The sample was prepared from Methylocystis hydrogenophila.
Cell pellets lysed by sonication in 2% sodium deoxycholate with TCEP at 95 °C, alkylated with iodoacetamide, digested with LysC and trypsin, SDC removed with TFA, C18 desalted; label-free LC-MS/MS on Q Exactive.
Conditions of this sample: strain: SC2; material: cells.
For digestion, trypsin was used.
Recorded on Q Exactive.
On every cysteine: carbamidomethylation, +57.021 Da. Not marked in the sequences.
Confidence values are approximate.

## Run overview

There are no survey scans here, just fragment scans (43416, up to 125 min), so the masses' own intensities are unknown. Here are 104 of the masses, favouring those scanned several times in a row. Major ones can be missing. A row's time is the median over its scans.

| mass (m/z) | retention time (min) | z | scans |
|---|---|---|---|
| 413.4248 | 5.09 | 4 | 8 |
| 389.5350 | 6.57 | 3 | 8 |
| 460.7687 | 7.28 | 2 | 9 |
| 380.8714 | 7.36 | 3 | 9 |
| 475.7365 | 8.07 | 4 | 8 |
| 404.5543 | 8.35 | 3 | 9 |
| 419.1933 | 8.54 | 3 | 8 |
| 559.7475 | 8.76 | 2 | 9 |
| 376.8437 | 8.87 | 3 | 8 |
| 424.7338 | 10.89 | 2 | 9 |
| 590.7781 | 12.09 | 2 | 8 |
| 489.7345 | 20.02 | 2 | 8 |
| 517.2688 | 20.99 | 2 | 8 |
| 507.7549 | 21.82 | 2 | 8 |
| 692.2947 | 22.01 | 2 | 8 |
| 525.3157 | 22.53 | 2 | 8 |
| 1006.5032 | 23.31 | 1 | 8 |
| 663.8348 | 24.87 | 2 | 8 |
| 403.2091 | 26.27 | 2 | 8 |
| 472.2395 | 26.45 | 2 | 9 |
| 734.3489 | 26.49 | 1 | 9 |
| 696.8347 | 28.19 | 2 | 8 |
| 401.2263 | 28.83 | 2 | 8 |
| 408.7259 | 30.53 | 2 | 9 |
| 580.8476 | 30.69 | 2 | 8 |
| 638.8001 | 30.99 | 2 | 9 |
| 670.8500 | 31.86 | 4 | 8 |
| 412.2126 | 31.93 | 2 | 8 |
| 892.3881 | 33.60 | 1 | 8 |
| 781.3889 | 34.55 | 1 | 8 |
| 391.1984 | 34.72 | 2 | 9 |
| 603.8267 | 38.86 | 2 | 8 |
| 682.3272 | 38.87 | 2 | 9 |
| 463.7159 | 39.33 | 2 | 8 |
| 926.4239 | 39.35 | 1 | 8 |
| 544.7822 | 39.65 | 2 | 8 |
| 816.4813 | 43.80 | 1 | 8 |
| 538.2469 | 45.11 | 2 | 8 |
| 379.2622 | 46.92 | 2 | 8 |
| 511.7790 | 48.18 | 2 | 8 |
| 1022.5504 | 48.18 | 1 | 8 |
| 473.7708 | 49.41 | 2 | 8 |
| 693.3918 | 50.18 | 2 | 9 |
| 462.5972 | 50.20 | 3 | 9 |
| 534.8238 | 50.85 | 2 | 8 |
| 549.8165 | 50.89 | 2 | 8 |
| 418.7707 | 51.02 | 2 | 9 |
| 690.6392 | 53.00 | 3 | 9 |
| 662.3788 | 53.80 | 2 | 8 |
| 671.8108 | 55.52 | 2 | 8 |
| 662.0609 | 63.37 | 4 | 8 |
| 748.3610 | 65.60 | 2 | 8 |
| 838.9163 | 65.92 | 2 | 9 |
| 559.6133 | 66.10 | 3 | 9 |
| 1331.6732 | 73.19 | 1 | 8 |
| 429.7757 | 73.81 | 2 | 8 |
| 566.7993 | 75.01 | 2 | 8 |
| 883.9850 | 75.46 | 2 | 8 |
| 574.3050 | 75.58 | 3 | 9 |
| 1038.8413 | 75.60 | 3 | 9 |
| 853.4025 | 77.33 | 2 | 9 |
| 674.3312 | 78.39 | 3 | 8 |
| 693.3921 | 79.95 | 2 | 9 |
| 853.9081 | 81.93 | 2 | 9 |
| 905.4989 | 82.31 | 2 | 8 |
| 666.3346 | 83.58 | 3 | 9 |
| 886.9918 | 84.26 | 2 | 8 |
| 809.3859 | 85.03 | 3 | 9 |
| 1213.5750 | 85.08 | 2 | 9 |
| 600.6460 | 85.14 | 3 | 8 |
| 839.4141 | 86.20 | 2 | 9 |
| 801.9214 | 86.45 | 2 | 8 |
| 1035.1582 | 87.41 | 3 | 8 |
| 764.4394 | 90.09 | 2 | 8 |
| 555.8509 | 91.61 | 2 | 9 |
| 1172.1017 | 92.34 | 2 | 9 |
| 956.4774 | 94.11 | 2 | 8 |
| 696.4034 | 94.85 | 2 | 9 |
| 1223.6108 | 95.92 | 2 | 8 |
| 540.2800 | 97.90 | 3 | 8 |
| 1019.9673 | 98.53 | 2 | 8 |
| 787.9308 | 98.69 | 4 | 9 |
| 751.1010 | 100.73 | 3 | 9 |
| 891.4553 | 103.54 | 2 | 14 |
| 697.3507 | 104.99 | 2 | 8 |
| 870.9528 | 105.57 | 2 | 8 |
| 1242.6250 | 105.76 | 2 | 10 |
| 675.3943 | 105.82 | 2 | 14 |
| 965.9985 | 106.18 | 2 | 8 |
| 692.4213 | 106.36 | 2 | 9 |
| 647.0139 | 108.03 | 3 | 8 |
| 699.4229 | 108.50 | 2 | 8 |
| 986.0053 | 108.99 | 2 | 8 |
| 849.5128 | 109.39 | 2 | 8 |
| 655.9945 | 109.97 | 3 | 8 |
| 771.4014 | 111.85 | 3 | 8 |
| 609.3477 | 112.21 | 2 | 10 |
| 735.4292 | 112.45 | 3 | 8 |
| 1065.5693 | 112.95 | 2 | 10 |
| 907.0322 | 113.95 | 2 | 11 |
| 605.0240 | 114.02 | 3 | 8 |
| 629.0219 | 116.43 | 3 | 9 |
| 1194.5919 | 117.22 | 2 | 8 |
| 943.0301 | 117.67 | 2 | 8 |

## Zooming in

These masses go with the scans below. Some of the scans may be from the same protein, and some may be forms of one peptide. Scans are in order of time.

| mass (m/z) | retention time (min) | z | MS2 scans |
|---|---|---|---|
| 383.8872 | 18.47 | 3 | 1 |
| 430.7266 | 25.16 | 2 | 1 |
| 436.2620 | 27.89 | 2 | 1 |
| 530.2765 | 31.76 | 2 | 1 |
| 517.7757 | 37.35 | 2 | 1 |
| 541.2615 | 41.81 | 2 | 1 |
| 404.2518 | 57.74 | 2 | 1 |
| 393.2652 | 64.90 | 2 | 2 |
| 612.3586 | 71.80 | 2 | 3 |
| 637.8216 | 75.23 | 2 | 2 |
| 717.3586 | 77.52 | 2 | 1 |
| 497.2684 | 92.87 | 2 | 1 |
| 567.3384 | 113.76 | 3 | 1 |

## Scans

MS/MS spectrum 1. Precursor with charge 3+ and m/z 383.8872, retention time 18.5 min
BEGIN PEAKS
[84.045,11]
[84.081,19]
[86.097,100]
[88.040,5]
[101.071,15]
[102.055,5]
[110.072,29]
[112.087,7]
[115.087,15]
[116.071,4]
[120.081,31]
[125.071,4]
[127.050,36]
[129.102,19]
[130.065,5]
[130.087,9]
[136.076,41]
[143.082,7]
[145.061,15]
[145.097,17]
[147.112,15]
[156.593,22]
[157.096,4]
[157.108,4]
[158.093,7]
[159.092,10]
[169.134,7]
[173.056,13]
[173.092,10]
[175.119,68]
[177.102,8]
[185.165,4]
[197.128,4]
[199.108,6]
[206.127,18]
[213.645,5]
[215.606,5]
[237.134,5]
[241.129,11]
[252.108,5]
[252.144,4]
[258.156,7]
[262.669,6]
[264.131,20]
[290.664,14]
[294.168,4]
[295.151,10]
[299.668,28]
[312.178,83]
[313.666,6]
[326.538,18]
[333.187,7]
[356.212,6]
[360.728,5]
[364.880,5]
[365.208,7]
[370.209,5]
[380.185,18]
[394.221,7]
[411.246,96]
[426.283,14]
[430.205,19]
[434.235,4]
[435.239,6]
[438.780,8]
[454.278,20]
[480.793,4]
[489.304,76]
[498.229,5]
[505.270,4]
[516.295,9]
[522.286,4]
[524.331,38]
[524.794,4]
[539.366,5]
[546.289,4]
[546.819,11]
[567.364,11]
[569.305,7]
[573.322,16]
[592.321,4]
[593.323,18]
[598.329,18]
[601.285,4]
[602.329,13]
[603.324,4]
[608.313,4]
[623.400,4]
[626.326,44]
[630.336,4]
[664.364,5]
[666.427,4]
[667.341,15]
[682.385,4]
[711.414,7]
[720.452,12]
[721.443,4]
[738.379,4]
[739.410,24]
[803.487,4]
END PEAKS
Best candidate: GDTRPVLVHR
Est. probability: 0.99
Ion assignments: 86.10 (imm. L/I); 88.04 (imm. D); 110.07 (imm. H); 112.09 (imm. R-NH3); 145.06 (a(2)); 156.59 (y(2)++); 157.10 (y(2)++ isotope); 157.11 (y(1)-H2O); 158.09 (y(1)-NH3); 169.13 (int(PV-CO)); 173.06 (b(2)); 175.12 (y(1)); 197.13 (int(PV)); 206.13 (y(3)++); 215.61 (b(4)++); 237.13 (int(VH)); 258.16 (int(TR)); 262.67 (y(4)++); 264.13 (b(5)++); 294.17 (y(2)-H2O); 295.15 (y(2)-NH3); 312.18 (y(2)); 313.67 (b(6)++); 326.54 (y(8)+++); 360.73 (y(6)++); 364.88 (y(9)+++); 370.21 (b(7)++); 394.22 (y(3)-NH3); 411.25 (y(3)); 430.21 (b(4)); 438.78 (y(7)++); 454.28 (int(TRPV)); 480.79 (y(8)-NH3++); 489.30 (y(8)++); 524.33 (y(4)); 546.82 (y(9)++); 598.33 (a(6)); 608.31 (b(6)-H2O); 623.40 (y(5)); 626.33 (b(6)); 711.41 (a(7)); 720.45 (y(6)); 739.41 (b(7))

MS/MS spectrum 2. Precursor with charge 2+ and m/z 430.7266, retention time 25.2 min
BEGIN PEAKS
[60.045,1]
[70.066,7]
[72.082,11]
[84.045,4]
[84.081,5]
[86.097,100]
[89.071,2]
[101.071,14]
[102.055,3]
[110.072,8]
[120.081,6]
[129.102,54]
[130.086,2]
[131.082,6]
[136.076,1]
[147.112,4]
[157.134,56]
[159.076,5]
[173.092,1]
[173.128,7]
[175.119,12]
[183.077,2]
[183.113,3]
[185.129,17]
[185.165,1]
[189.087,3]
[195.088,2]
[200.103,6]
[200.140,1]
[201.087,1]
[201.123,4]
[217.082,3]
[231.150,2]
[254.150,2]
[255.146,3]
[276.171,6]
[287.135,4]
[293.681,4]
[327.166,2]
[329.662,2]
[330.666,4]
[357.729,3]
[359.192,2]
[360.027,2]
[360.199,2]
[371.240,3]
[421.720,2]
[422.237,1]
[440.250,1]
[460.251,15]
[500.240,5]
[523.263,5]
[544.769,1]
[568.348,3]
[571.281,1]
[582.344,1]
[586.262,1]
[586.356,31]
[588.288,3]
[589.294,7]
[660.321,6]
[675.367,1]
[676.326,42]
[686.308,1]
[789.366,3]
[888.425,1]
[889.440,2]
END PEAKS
Best candidate: unassigned

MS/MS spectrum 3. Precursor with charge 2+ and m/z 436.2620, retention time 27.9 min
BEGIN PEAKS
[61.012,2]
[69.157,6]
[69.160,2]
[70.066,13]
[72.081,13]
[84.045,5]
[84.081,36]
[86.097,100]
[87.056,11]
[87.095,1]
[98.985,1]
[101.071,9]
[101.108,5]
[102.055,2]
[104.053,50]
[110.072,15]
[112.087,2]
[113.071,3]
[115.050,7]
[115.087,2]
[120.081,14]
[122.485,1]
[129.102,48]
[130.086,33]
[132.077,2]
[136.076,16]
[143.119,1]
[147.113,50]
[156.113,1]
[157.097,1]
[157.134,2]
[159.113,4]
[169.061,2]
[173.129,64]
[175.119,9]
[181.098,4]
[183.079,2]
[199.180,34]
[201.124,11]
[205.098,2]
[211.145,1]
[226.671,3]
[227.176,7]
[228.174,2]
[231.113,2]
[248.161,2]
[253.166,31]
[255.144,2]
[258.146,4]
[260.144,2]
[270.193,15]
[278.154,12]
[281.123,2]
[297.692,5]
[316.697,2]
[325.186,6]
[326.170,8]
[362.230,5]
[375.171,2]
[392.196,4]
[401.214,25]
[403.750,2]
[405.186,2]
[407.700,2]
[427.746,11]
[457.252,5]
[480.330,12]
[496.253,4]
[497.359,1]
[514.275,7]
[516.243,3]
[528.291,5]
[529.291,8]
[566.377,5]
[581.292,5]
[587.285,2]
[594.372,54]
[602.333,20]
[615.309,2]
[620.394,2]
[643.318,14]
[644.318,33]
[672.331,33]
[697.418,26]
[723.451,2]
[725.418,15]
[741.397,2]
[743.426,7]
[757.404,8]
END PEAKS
Best candidate: LRPLNMK
Est. probability: 0.85
Ion assignments: 70.07 (imm. P); 84.08 (imm. K-NH3); 86.10 (imm. L/I); 87.06 (imm. N); 101.11 (imm. K); 104.05 (imm. M); 112.09 (imm. R-NH3); 129.10 (y(1)-H2O); 130.09 (y(1)-NH3); 147.11 (y(1)); 211.15 (int(PL)); 253.17 (b(2)-NH3); 260.14 (y(2)-H2O); 270.19 (b(2)); 278.15 (y(2)); 297.69 (b(5)++); 325.19 (int(PLN)); 375.17 (y(3)-NH3); 392.20 (y(3)); 427.75 (prec-NH3++); 480.33 (b(4)); 566.38 (a(5)); 594.37 (b(5)); 602.33 (y(5)); 697.42 (a(6)); 725.42 (b(6)); 741.40 (y(6)-NH3)

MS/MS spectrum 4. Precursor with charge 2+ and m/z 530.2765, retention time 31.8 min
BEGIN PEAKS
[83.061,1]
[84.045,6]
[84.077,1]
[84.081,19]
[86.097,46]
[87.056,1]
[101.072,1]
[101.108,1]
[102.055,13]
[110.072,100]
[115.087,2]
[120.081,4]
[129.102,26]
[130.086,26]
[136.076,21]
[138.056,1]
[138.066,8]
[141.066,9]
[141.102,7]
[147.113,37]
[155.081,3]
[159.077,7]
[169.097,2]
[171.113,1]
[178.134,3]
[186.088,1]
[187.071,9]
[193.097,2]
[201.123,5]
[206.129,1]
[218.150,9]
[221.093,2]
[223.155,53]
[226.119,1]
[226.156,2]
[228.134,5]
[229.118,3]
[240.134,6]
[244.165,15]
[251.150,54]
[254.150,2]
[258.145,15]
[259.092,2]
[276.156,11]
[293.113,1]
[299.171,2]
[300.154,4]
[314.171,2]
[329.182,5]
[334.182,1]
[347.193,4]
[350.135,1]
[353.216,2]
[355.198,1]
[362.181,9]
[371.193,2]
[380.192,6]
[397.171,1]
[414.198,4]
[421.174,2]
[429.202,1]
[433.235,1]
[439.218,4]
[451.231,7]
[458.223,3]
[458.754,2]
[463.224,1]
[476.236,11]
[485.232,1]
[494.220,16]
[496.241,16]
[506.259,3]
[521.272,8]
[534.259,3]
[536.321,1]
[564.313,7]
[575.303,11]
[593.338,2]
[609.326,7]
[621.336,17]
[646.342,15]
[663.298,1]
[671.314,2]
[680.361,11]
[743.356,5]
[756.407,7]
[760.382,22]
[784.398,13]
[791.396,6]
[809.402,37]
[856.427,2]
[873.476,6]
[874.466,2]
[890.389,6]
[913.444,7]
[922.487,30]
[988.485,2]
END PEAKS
Best candidate: HLEALGYEK
Est. probability: 0.99
Ion assignments: 84.05 (imm. E-H2O); 84.08 (imm. K-NH3); 86.10 (imm. L/I); 101.11 (imm. K); 102.06 (imm. E); 110.07 (imm. H); 129.10 (y(1)-H2O); 130.09 (y(1)-NH3); 136.08 (imm. Y); 147.11 (y(1)); 171.11 (int(LG)); 193.10 (int(GY-CO)); 221.09 (int(GY)); 223.16 (a(2)); 226.12 (b(4)++); 251.15 (b(2)); 258.15 (y(2)-H2O); 276.16 (y(2)); 293.11 (int(YE)); 314.17 (int(LEA)); 350.14 (int(GYE)); 362.18 (b(3)-H2O); 371.19 (int(EALG)); 380.19 (b(3)); 439.22 (y(3)); 451.23 (b(4)); 496.24 (y(4)); 521.27 (prec-H2O++); 536.32 (a(5)); 564.31 (b(5)); 593.34 (a(6)); 609.33 (y(5)); 621.34 (b(6)); 680.36 (y(6)); 756.41 (a(7)); 784.40 (b(7)); 791.40 (y(7)-H2O); 809.40 (y(7)); 913.44 (b(8)); 922.49 (y(8))

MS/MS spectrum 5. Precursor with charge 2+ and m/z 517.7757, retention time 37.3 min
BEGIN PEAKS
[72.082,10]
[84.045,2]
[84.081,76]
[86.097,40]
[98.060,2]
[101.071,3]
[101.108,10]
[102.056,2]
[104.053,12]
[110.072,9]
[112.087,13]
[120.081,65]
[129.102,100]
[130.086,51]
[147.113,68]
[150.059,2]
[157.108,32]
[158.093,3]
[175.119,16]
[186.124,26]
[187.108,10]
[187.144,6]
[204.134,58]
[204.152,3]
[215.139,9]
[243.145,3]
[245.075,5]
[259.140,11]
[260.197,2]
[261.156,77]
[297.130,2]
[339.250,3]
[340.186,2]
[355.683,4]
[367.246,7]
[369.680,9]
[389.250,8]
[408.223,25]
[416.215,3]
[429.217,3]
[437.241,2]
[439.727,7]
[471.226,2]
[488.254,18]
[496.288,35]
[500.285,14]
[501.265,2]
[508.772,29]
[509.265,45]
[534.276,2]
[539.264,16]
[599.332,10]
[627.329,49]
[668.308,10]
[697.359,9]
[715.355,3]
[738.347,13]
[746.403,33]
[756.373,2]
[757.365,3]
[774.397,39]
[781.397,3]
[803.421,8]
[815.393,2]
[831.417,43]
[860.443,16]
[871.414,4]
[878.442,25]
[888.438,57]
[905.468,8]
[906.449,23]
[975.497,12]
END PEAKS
Best candidate: RPIEMFGGK
Est. probability: 0.99
Ion assignments: 84.05 (imm. E-H2O); 84.08 (imm. K-NH3); 86.10 (imm. L/I); 101.11 (imm. K); 102.06 (imm. E); 104.05 (imm. M); 112.09 (imm. R-NH3); 120.08 (imm. F); 129.10 (y(1)-H2O); 130.09 (y(1)-NH3); 147.11 (y(1)); 186.12 (y(2)-H2O); 187.11 (y(2)-NH3); 204.13 (y(2)); 243.15 (y(3)-H2O); 261.16 (y(3)); 339.25 (a(3)); 340.19 (int(PIE)); 367.25 (b(3)); 408.22 (y(4)); 416.22 (b(7)++); 439.73 (y(8)++); 471.23 (int(PIEM)); 496.29 (b(4)); 508.77 (prec-H2O++); 509.27 (prec-NH3++); 539.26 (y(5)); 599.33 (a(5)); 627.33 (b(5)); 668.31 (y(6)); 746.40 (a(6)); 757.37 (b(6)-NH3); 774.40 (b(6)); 781.40 (y(7)); 803.42 (a(7)); 831.42 (b(7)); 860.44 (a(8)); 871.41 (b(8)-NH3); 878.44 (y(8)); 888.44 (b(8))

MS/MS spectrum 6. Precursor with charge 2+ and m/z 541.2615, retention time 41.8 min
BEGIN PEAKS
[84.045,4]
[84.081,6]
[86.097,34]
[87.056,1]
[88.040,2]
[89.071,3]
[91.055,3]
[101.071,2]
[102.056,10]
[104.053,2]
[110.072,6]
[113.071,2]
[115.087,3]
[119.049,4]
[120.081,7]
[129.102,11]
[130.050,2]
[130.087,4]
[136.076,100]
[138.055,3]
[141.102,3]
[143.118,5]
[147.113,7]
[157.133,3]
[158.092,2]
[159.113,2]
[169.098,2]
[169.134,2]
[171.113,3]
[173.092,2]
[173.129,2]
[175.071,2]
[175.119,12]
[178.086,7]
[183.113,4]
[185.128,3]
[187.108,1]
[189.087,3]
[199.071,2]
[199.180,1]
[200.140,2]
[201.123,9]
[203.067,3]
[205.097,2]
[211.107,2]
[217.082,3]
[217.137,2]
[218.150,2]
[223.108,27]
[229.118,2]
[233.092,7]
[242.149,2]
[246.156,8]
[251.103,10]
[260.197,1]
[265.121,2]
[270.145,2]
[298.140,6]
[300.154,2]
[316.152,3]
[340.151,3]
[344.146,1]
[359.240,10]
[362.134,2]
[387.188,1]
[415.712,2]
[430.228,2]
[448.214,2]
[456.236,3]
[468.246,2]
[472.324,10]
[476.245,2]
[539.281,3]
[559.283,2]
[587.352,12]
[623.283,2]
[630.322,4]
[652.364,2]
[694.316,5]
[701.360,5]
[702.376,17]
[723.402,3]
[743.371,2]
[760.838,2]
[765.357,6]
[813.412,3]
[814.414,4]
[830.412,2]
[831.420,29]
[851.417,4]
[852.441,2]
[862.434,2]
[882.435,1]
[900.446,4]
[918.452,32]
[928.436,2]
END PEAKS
Best candidate: YSEDDIIAR
Est. probability: 0.99
Ion assignments: 84.05 (imm. E-H2O); 86.10 (imm. L/I); 88.04 (imm. D); 102.06 (imm. E); 136.08 (imm. Y); 157.13 (int(IA-CO)); 158.09 (y(1)-NH3); 175.12 (y(1)); 185.13 (int(IA)); 189.09 (int(SE-CO)); 199.07 (int(SE-H2O)); 217.08 (int(SE)); 223.11 (a(2)); 233.09 (b(2)-H2O); 246.16 (y(2)); 251.10 (b(2)); 344.15 (int(DDI)); 359.24 (y(3)); 362.13 (b(3)-H2O); 472.32 (y(4)); 587.35 (y(5)); 702.38 (y(6)); 813.41 (y(7)-H2O); 831.42 (y(7)); 900.45 (y(8)-H2O); 918.45 (y(8))
Another precursor seems to contribute: EVEALAASYK (2+, m/z 540.78): 147.11 (y(1)); 229.12 (b(2)); 468.25 (y(4)); 539.28 (y(5)); 652.36 (y(6)); 723.40 (y(7)); 852.44 (y(8))

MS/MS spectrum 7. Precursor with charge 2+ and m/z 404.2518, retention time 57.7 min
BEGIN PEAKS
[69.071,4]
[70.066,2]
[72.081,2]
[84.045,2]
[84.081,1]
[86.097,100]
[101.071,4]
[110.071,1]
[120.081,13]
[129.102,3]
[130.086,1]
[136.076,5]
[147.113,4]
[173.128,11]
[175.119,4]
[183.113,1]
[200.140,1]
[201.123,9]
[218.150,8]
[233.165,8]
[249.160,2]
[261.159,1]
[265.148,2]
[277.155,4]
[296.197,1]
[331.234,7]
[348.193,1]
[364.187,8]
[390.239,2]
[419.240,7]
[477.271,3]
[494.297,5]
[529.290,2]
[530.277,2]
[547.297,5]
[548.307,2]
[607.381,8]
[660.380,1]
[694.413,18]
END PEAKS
Best candidate: ISLYLAK
Est. probability: 0.99
Ion assignments: 84.08 (imm. K-NH3); 86.10 (imm. L/I); 129.10 (y(1)-H2O); 130.09 (y(1)-NH3); 136.08 (imm. Y); 147.11 (y(1)); 173.13 (a(2)); 183.11 (b(2)-H2O); 200.14 (y(2)-H2O); 201.12 (b(2)); 218.15 (y(2)); 249.16 (int(LY-CO)); 277.16 (int(LY)); 296.20 (b(3)-H2O); 331.23 (y(3)); 348.19 (int(YLA)); 364.19 (int(SLY)); 390.24 (int(LYL)); 477.27 (b(4)); 494.30 (y(4)); 607.38 (y(5)); 694.41 (y(6))

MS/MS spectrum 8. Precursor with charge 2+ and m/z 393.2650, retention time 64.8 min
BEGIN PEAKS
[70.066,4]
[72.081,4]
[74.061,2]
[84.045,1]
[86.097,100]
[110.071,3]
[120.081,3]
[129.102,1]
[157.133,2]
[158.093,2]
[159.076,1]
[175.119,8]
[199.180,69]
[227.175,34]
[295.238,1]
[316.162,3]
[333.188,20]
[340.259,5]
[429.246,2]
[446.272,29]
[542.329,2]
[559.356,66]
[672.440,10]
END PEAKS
Best candidate: LLLLGTR
Est. probability: 0.95
Ion assignments: 74.06 (imm. T); 86.10 (imm. L/I); 158.09 (y(1)-NH3); 159.08 (int(GT)); 175.12 (y(1)); 199.18 (a(2)); 227.18 (b(2)); 316.16 (y(3)-NH3); 333.19 (y(3)); 340.26 (b(3)); 429.25 (y(4)-NH3); 446.27 (y(4)); 542.33 (y(5)-NH3); 559.36 (y(5)); 672.44 (y(6))

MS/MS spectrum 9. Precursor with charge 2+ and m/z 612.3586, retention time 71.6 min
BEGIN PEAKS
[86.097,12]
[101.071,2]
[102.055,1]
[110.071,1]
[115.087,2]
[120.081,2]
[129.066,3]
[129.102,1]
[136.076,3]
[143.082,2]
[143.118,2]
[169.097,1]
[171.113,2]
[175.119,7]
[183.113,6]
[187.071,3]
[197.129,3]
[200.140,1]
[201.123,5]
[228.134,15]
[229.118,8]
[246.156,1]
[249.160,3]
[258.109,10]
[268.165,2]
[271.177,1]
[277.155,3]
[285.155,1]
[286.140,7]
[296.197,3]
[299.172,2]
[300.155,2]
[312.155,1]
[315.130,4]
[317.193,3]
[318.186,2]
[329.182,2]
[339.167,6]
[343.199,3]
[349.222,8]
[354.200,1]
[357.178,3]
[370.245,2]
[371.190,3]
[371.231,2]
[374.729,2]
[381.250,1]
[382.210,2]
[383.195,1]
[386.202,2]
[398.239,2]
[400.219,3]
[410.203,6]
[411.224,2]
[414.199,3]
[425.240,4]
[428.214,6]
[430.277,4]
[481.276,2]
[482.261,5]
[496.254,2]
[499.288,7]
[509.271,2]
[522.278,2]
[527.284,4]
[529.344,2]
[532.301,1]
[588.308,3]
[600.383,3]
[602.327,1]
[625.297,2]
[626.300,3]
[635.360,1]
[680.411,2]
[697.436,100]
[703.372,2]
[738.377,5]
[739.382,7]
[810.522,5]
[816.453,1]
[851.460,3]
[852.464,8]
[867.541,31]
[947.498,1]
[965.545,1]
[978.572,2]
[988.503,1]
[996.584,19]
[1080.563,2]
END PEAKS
Best candidate: none found

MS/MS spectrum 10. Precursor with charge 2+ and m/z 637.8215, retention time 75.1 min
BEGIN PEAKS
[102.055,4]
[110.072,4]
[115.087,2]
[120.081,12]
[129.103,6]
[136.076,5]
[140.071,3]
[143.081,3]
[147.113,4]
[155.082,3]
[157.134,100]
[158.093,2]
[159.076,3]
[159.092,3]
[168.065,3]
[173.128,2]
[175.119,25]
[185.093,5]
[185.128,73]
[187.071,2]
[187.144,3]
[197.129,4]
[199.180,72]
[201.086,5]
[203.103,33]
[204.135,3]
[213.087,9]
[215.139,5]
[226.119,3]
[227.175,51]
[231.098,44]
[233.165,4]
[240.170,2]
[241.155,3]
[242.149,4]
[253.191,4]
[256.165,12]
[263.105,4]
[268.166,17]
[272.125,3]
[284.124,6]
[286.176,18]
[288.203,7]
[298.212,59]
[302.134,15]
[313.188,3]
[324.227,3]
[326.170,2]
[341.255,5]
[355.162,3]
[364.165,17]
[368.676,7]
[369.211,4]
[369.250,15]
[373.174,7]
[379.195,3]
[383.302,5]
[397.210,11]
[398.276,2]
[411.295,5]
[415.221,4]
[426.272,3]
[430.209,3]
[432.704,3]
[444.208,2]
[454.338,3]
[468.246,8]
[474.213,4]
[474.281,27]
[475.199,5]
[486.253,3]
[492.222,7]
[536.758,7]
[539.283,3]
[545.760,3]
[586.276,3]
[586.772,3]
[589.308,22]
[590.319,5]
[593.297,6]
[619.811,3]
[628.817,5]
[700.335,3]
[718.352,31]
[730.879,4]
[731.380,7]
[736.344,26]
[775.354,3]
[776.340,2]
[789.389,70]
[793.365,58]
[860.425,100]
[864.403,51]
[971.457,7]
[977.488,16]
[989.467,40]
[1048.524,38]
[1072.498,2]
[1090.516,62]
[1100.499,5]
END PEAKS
Best candidate: ALTQ[+0.9840]AAEDWLR
Est. probability: 0.99
Ion assignments: 102.06 (imm. E); 115.09 (int(AA-CO)); 143.08 (int(AA)); 157.13 (a(2)); 158.09 (y(1)-NH3); 159.09 (imm. W); 175.12 (y(1)); 185.13 (b(2)); 187.14 (int(LT-CO)); 197.13 (int(LT-H2O)); 201.09 (int(Q[+0.9840]A)); 203.10 (int(TQ[+0.9840]-CO)); 213.09 (int(TQ[+0.9840]-H2O)); 215.14 (int(LT)); 231.10 (int(TQ[+0.9840])); 268.17 (b(3)-H2O); 272.13 (int(Q[+0.9840]AA)); 284.12 (int(TQ[+0.9840]A-H2O)); 286.18 (b(3)); 288.20 (y(2)); 302.13 (int(TQ[+0.9840]A)); 373.17 (int(TQ[+0.9840]AA)); 397.21 (b(4)-H2O); 415.22 (b(4)); 468.25 (b(5)-H2O); 474.28 (y(3)); 486.25 (b(5)); 536.76 (y(9)-H2O++); 539.28 (b(6)-H2O); 545.76 (y(9)++); 589.31 (y(4)); 593.30 (y(10)-H2O++); 628.82 (prec-H2O++); 700.34 (y(5)-H2O); 718.35 (y(5)); 789.39 (y(6)); 860.43 (y(7)); 971.46 (y(8)-H2O); 989.47 (y(8)); 1072.50 (y(9)-H2O); 1090.52 (y(9))

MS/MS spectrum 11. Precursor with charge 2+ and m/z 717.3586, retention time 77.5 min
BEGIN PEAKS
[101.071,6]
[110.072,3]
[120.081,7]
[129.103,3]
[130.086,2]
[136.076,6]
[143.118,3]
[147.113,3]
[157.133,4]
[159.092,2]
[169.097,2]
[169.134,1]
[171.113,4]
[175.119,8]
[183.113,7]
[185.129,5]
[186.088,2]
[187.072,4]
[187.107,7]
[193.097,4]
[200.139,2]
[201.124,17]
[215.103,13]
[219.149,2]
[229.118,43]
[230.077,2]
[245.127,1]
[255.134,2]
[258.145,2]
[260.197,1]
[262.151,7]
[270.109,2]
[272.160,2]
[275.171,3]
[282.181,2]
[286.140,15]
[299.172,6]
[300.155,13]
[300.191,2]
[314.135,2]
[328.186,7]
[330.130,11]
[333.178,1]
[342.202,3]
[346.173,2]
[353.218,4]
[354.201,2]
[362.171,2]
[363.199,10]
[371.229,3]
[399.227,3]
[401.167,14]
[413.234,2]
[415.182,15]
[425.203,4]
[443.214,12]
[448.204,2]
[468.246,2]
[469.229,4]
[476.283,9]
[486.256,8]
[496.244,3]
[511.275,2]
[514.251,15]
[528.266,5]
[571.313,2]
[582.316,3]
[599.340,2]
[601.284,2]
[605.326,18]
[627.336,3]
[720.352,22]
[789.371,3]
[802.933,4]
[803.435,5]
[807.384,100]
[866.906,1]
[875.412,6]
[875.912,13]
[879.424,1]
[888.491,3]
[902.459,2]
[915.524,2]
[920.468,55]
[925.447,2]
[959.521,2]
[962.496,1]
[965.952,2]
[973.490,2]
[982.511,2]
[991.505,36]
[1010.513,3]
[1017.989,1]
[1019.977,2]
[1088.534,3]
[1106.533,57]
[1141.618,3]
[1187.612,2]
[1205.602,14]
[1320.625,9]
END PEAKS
Best candidate: no confident match

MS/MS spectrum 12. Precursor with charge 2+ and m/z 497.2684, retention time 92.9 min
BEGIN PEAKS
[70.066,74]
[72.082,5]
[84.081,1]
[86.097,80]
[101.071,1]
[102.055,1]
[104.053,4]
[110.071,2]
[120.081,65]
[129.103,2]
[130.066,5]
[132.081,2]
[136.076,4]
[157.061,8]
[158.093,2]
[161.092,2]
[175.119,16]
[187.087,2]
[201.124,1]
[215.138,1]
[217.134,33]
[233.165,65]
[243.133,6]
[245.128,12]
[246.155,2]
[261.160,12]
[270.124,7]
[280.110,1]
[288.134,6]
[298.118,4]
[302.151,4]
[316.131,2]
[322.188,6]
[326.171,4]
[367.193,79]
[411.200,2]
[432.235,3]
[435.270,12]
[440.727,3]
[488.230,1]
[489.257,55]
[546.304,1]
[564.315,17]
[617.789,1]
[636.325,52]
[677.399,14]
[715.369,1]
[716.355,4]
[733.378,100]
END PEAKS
Best candidate: LFPFGWAR
Est. probability: 0.99
Ion assignments: 70.07 (imm. P); 86.10 (imm. L/I); 120.08 (imm. F); 158.09 (y(1)-NH3); 175.12 (y(1)); 217.13 (int(FP-CO)); 233.17 (a(2)); 245.13 (int(FP)); 246.16 (y(2)); 261.16 (b(2)); 302.15 (int(PFG)); 367.19 (y(6)++); 432.24 (y(3)); 440.73 (y(7)++); 488.23 (int(PFGW)); 489.26 (y(4)); 636.33 (y(5)); 716.36 (y(6)-NH3); 733.38 (y(6))

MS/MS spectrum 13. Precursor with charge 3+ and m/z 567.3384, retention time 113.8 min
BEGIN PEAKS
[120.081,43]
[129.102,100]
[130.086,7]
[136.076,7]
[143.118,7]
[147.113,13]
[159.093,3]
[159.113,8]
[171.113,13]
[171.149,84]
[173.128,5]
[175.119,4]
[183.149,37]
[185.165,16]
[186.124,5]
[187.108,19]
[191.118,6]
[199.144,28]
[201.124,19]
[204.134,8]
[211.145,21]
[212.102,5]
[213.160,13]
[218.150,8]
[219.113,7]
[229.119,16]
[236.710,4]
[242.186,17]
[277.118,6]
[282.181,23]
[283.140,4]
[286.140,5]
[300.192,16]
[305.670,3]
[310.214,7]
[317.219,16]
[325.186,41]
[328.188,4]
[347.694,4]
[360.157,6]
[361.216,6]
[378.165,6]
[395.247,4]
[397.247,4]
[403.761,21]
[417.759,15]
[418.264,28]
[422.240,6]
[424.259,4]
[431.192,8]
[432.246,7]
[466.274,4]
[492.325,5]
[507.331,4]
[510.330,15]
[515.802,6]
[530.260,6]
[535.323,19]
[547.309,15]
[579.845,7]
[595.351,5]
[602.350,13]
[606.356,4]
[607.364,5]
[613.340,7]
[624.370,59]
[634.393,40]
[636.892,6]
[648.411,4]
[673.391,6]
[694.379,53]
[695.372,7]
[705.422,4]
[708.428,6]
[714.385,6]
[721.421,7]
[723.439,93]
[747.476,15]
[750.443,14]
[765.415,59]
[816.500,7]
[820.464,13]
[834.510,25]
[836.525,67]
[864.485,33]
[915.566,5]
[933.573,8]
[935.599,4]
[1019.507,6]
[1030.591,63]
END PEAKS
Best candidate: KPLLGDVIVAFETVAK
Est. probability: 0.99
Ion assignments: 120.08 (imm. F); 129.10 (y(1)-H2O); 130.09 (y(1)-NH3); 147.11 (y(1)); 159.11 (y(3)++); 201.12 (y(2)-NH3); 218.15 (y(2)); 286.14 (int(LGD)); 300.19 (y(3)-NH3); 317.22 (y(3)); 328.19 (int(DVI)); 347.69 (y(6)++); 360.16 (int(FET-H2O)); 378.17 (int(FET)); 418.26 (y(4)); 492.33 (b(5)-NH3); 547.31 (y(5)); 606.36 (b(6)-H2O); 624.37 (b(6)); 694.38 (y(6)); 705.42 (b(7)-H2O); 723.44 (b(7)); 765.42 (y(7)); 836.53 (b(8)); 864.49 (y(8)); 935.60 (b(9))
Another precursor seems to contribute: VVLDLKPLFAGIDLGK (3+, m/z 566.68): 199.14 (b(2)); 204.13 (y(2)); 432.25 (y(4)); 602.35 (y(6)); 673.39 (y(7)); 1030.59 (y(10))

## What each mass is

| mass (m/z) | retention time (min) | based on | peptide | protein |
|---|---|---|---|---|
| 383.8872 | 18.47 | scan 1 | GDTRPVLVHR | RluA family pseudouridine synthase (A0ABX6EFX8) |
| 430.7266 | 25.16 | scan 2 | unknown | - |
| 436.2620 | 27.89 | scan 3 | LRPLNMK | N-acetyltransferase (A0ABX6EM71) |
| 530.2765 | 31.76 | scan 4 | HLEALGYEK | N-acetyltransferase (A0ABX6EM71) |
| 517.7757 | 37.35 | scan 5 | RPIEMFGGK | N-acetyltransferase (A0ABX6EM71) |
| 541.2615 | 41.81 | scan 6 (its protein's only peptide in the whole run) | YSEDDIIAR | thiL (rests on one peptide) |
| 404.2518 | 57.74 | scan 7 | ISLYLAK | RluA family pseudouridine synthase (A0ABX6EFX8) |
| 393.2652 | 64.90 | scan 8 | LLLLGTR | N-acetyltransferase (A0ABX6EM71) |
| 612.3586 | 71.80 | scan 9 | unknown | - |
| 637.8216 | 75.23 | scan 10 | ALTQ[+0.9840]AAEDWLR | N-acetyltransferase (A0ABX6EM71) |
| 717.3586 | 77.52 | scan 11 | unknown | - |
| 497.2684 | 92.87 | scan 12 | LFPFGWAR | N-acetyltransferase (A0ABX6EM71) |
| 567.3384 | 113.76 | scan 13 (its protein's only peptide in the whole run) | KPLLGDVIVAFETVAK | ybeY (rests on one peptide) |

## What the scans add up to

- Scans 1 and 7: 2 peptides of RluA family pseudouridine synthase (F7D13_06420, A0ABX6EFX8, Methylocystis rosea). These scans cover residues 142-151 and 200-206 of its 357 residues.
- Scans 3, 4, 5, 8, 10 and 12: 6 peptides of N-acetyltransferase (F7D13_13945, A0ABX6EM71, Methylocystis rosea). These scans cover residues 105-115, 159-167, 201-207, 285-292, 307-313 and 359-367 of its 404 residues.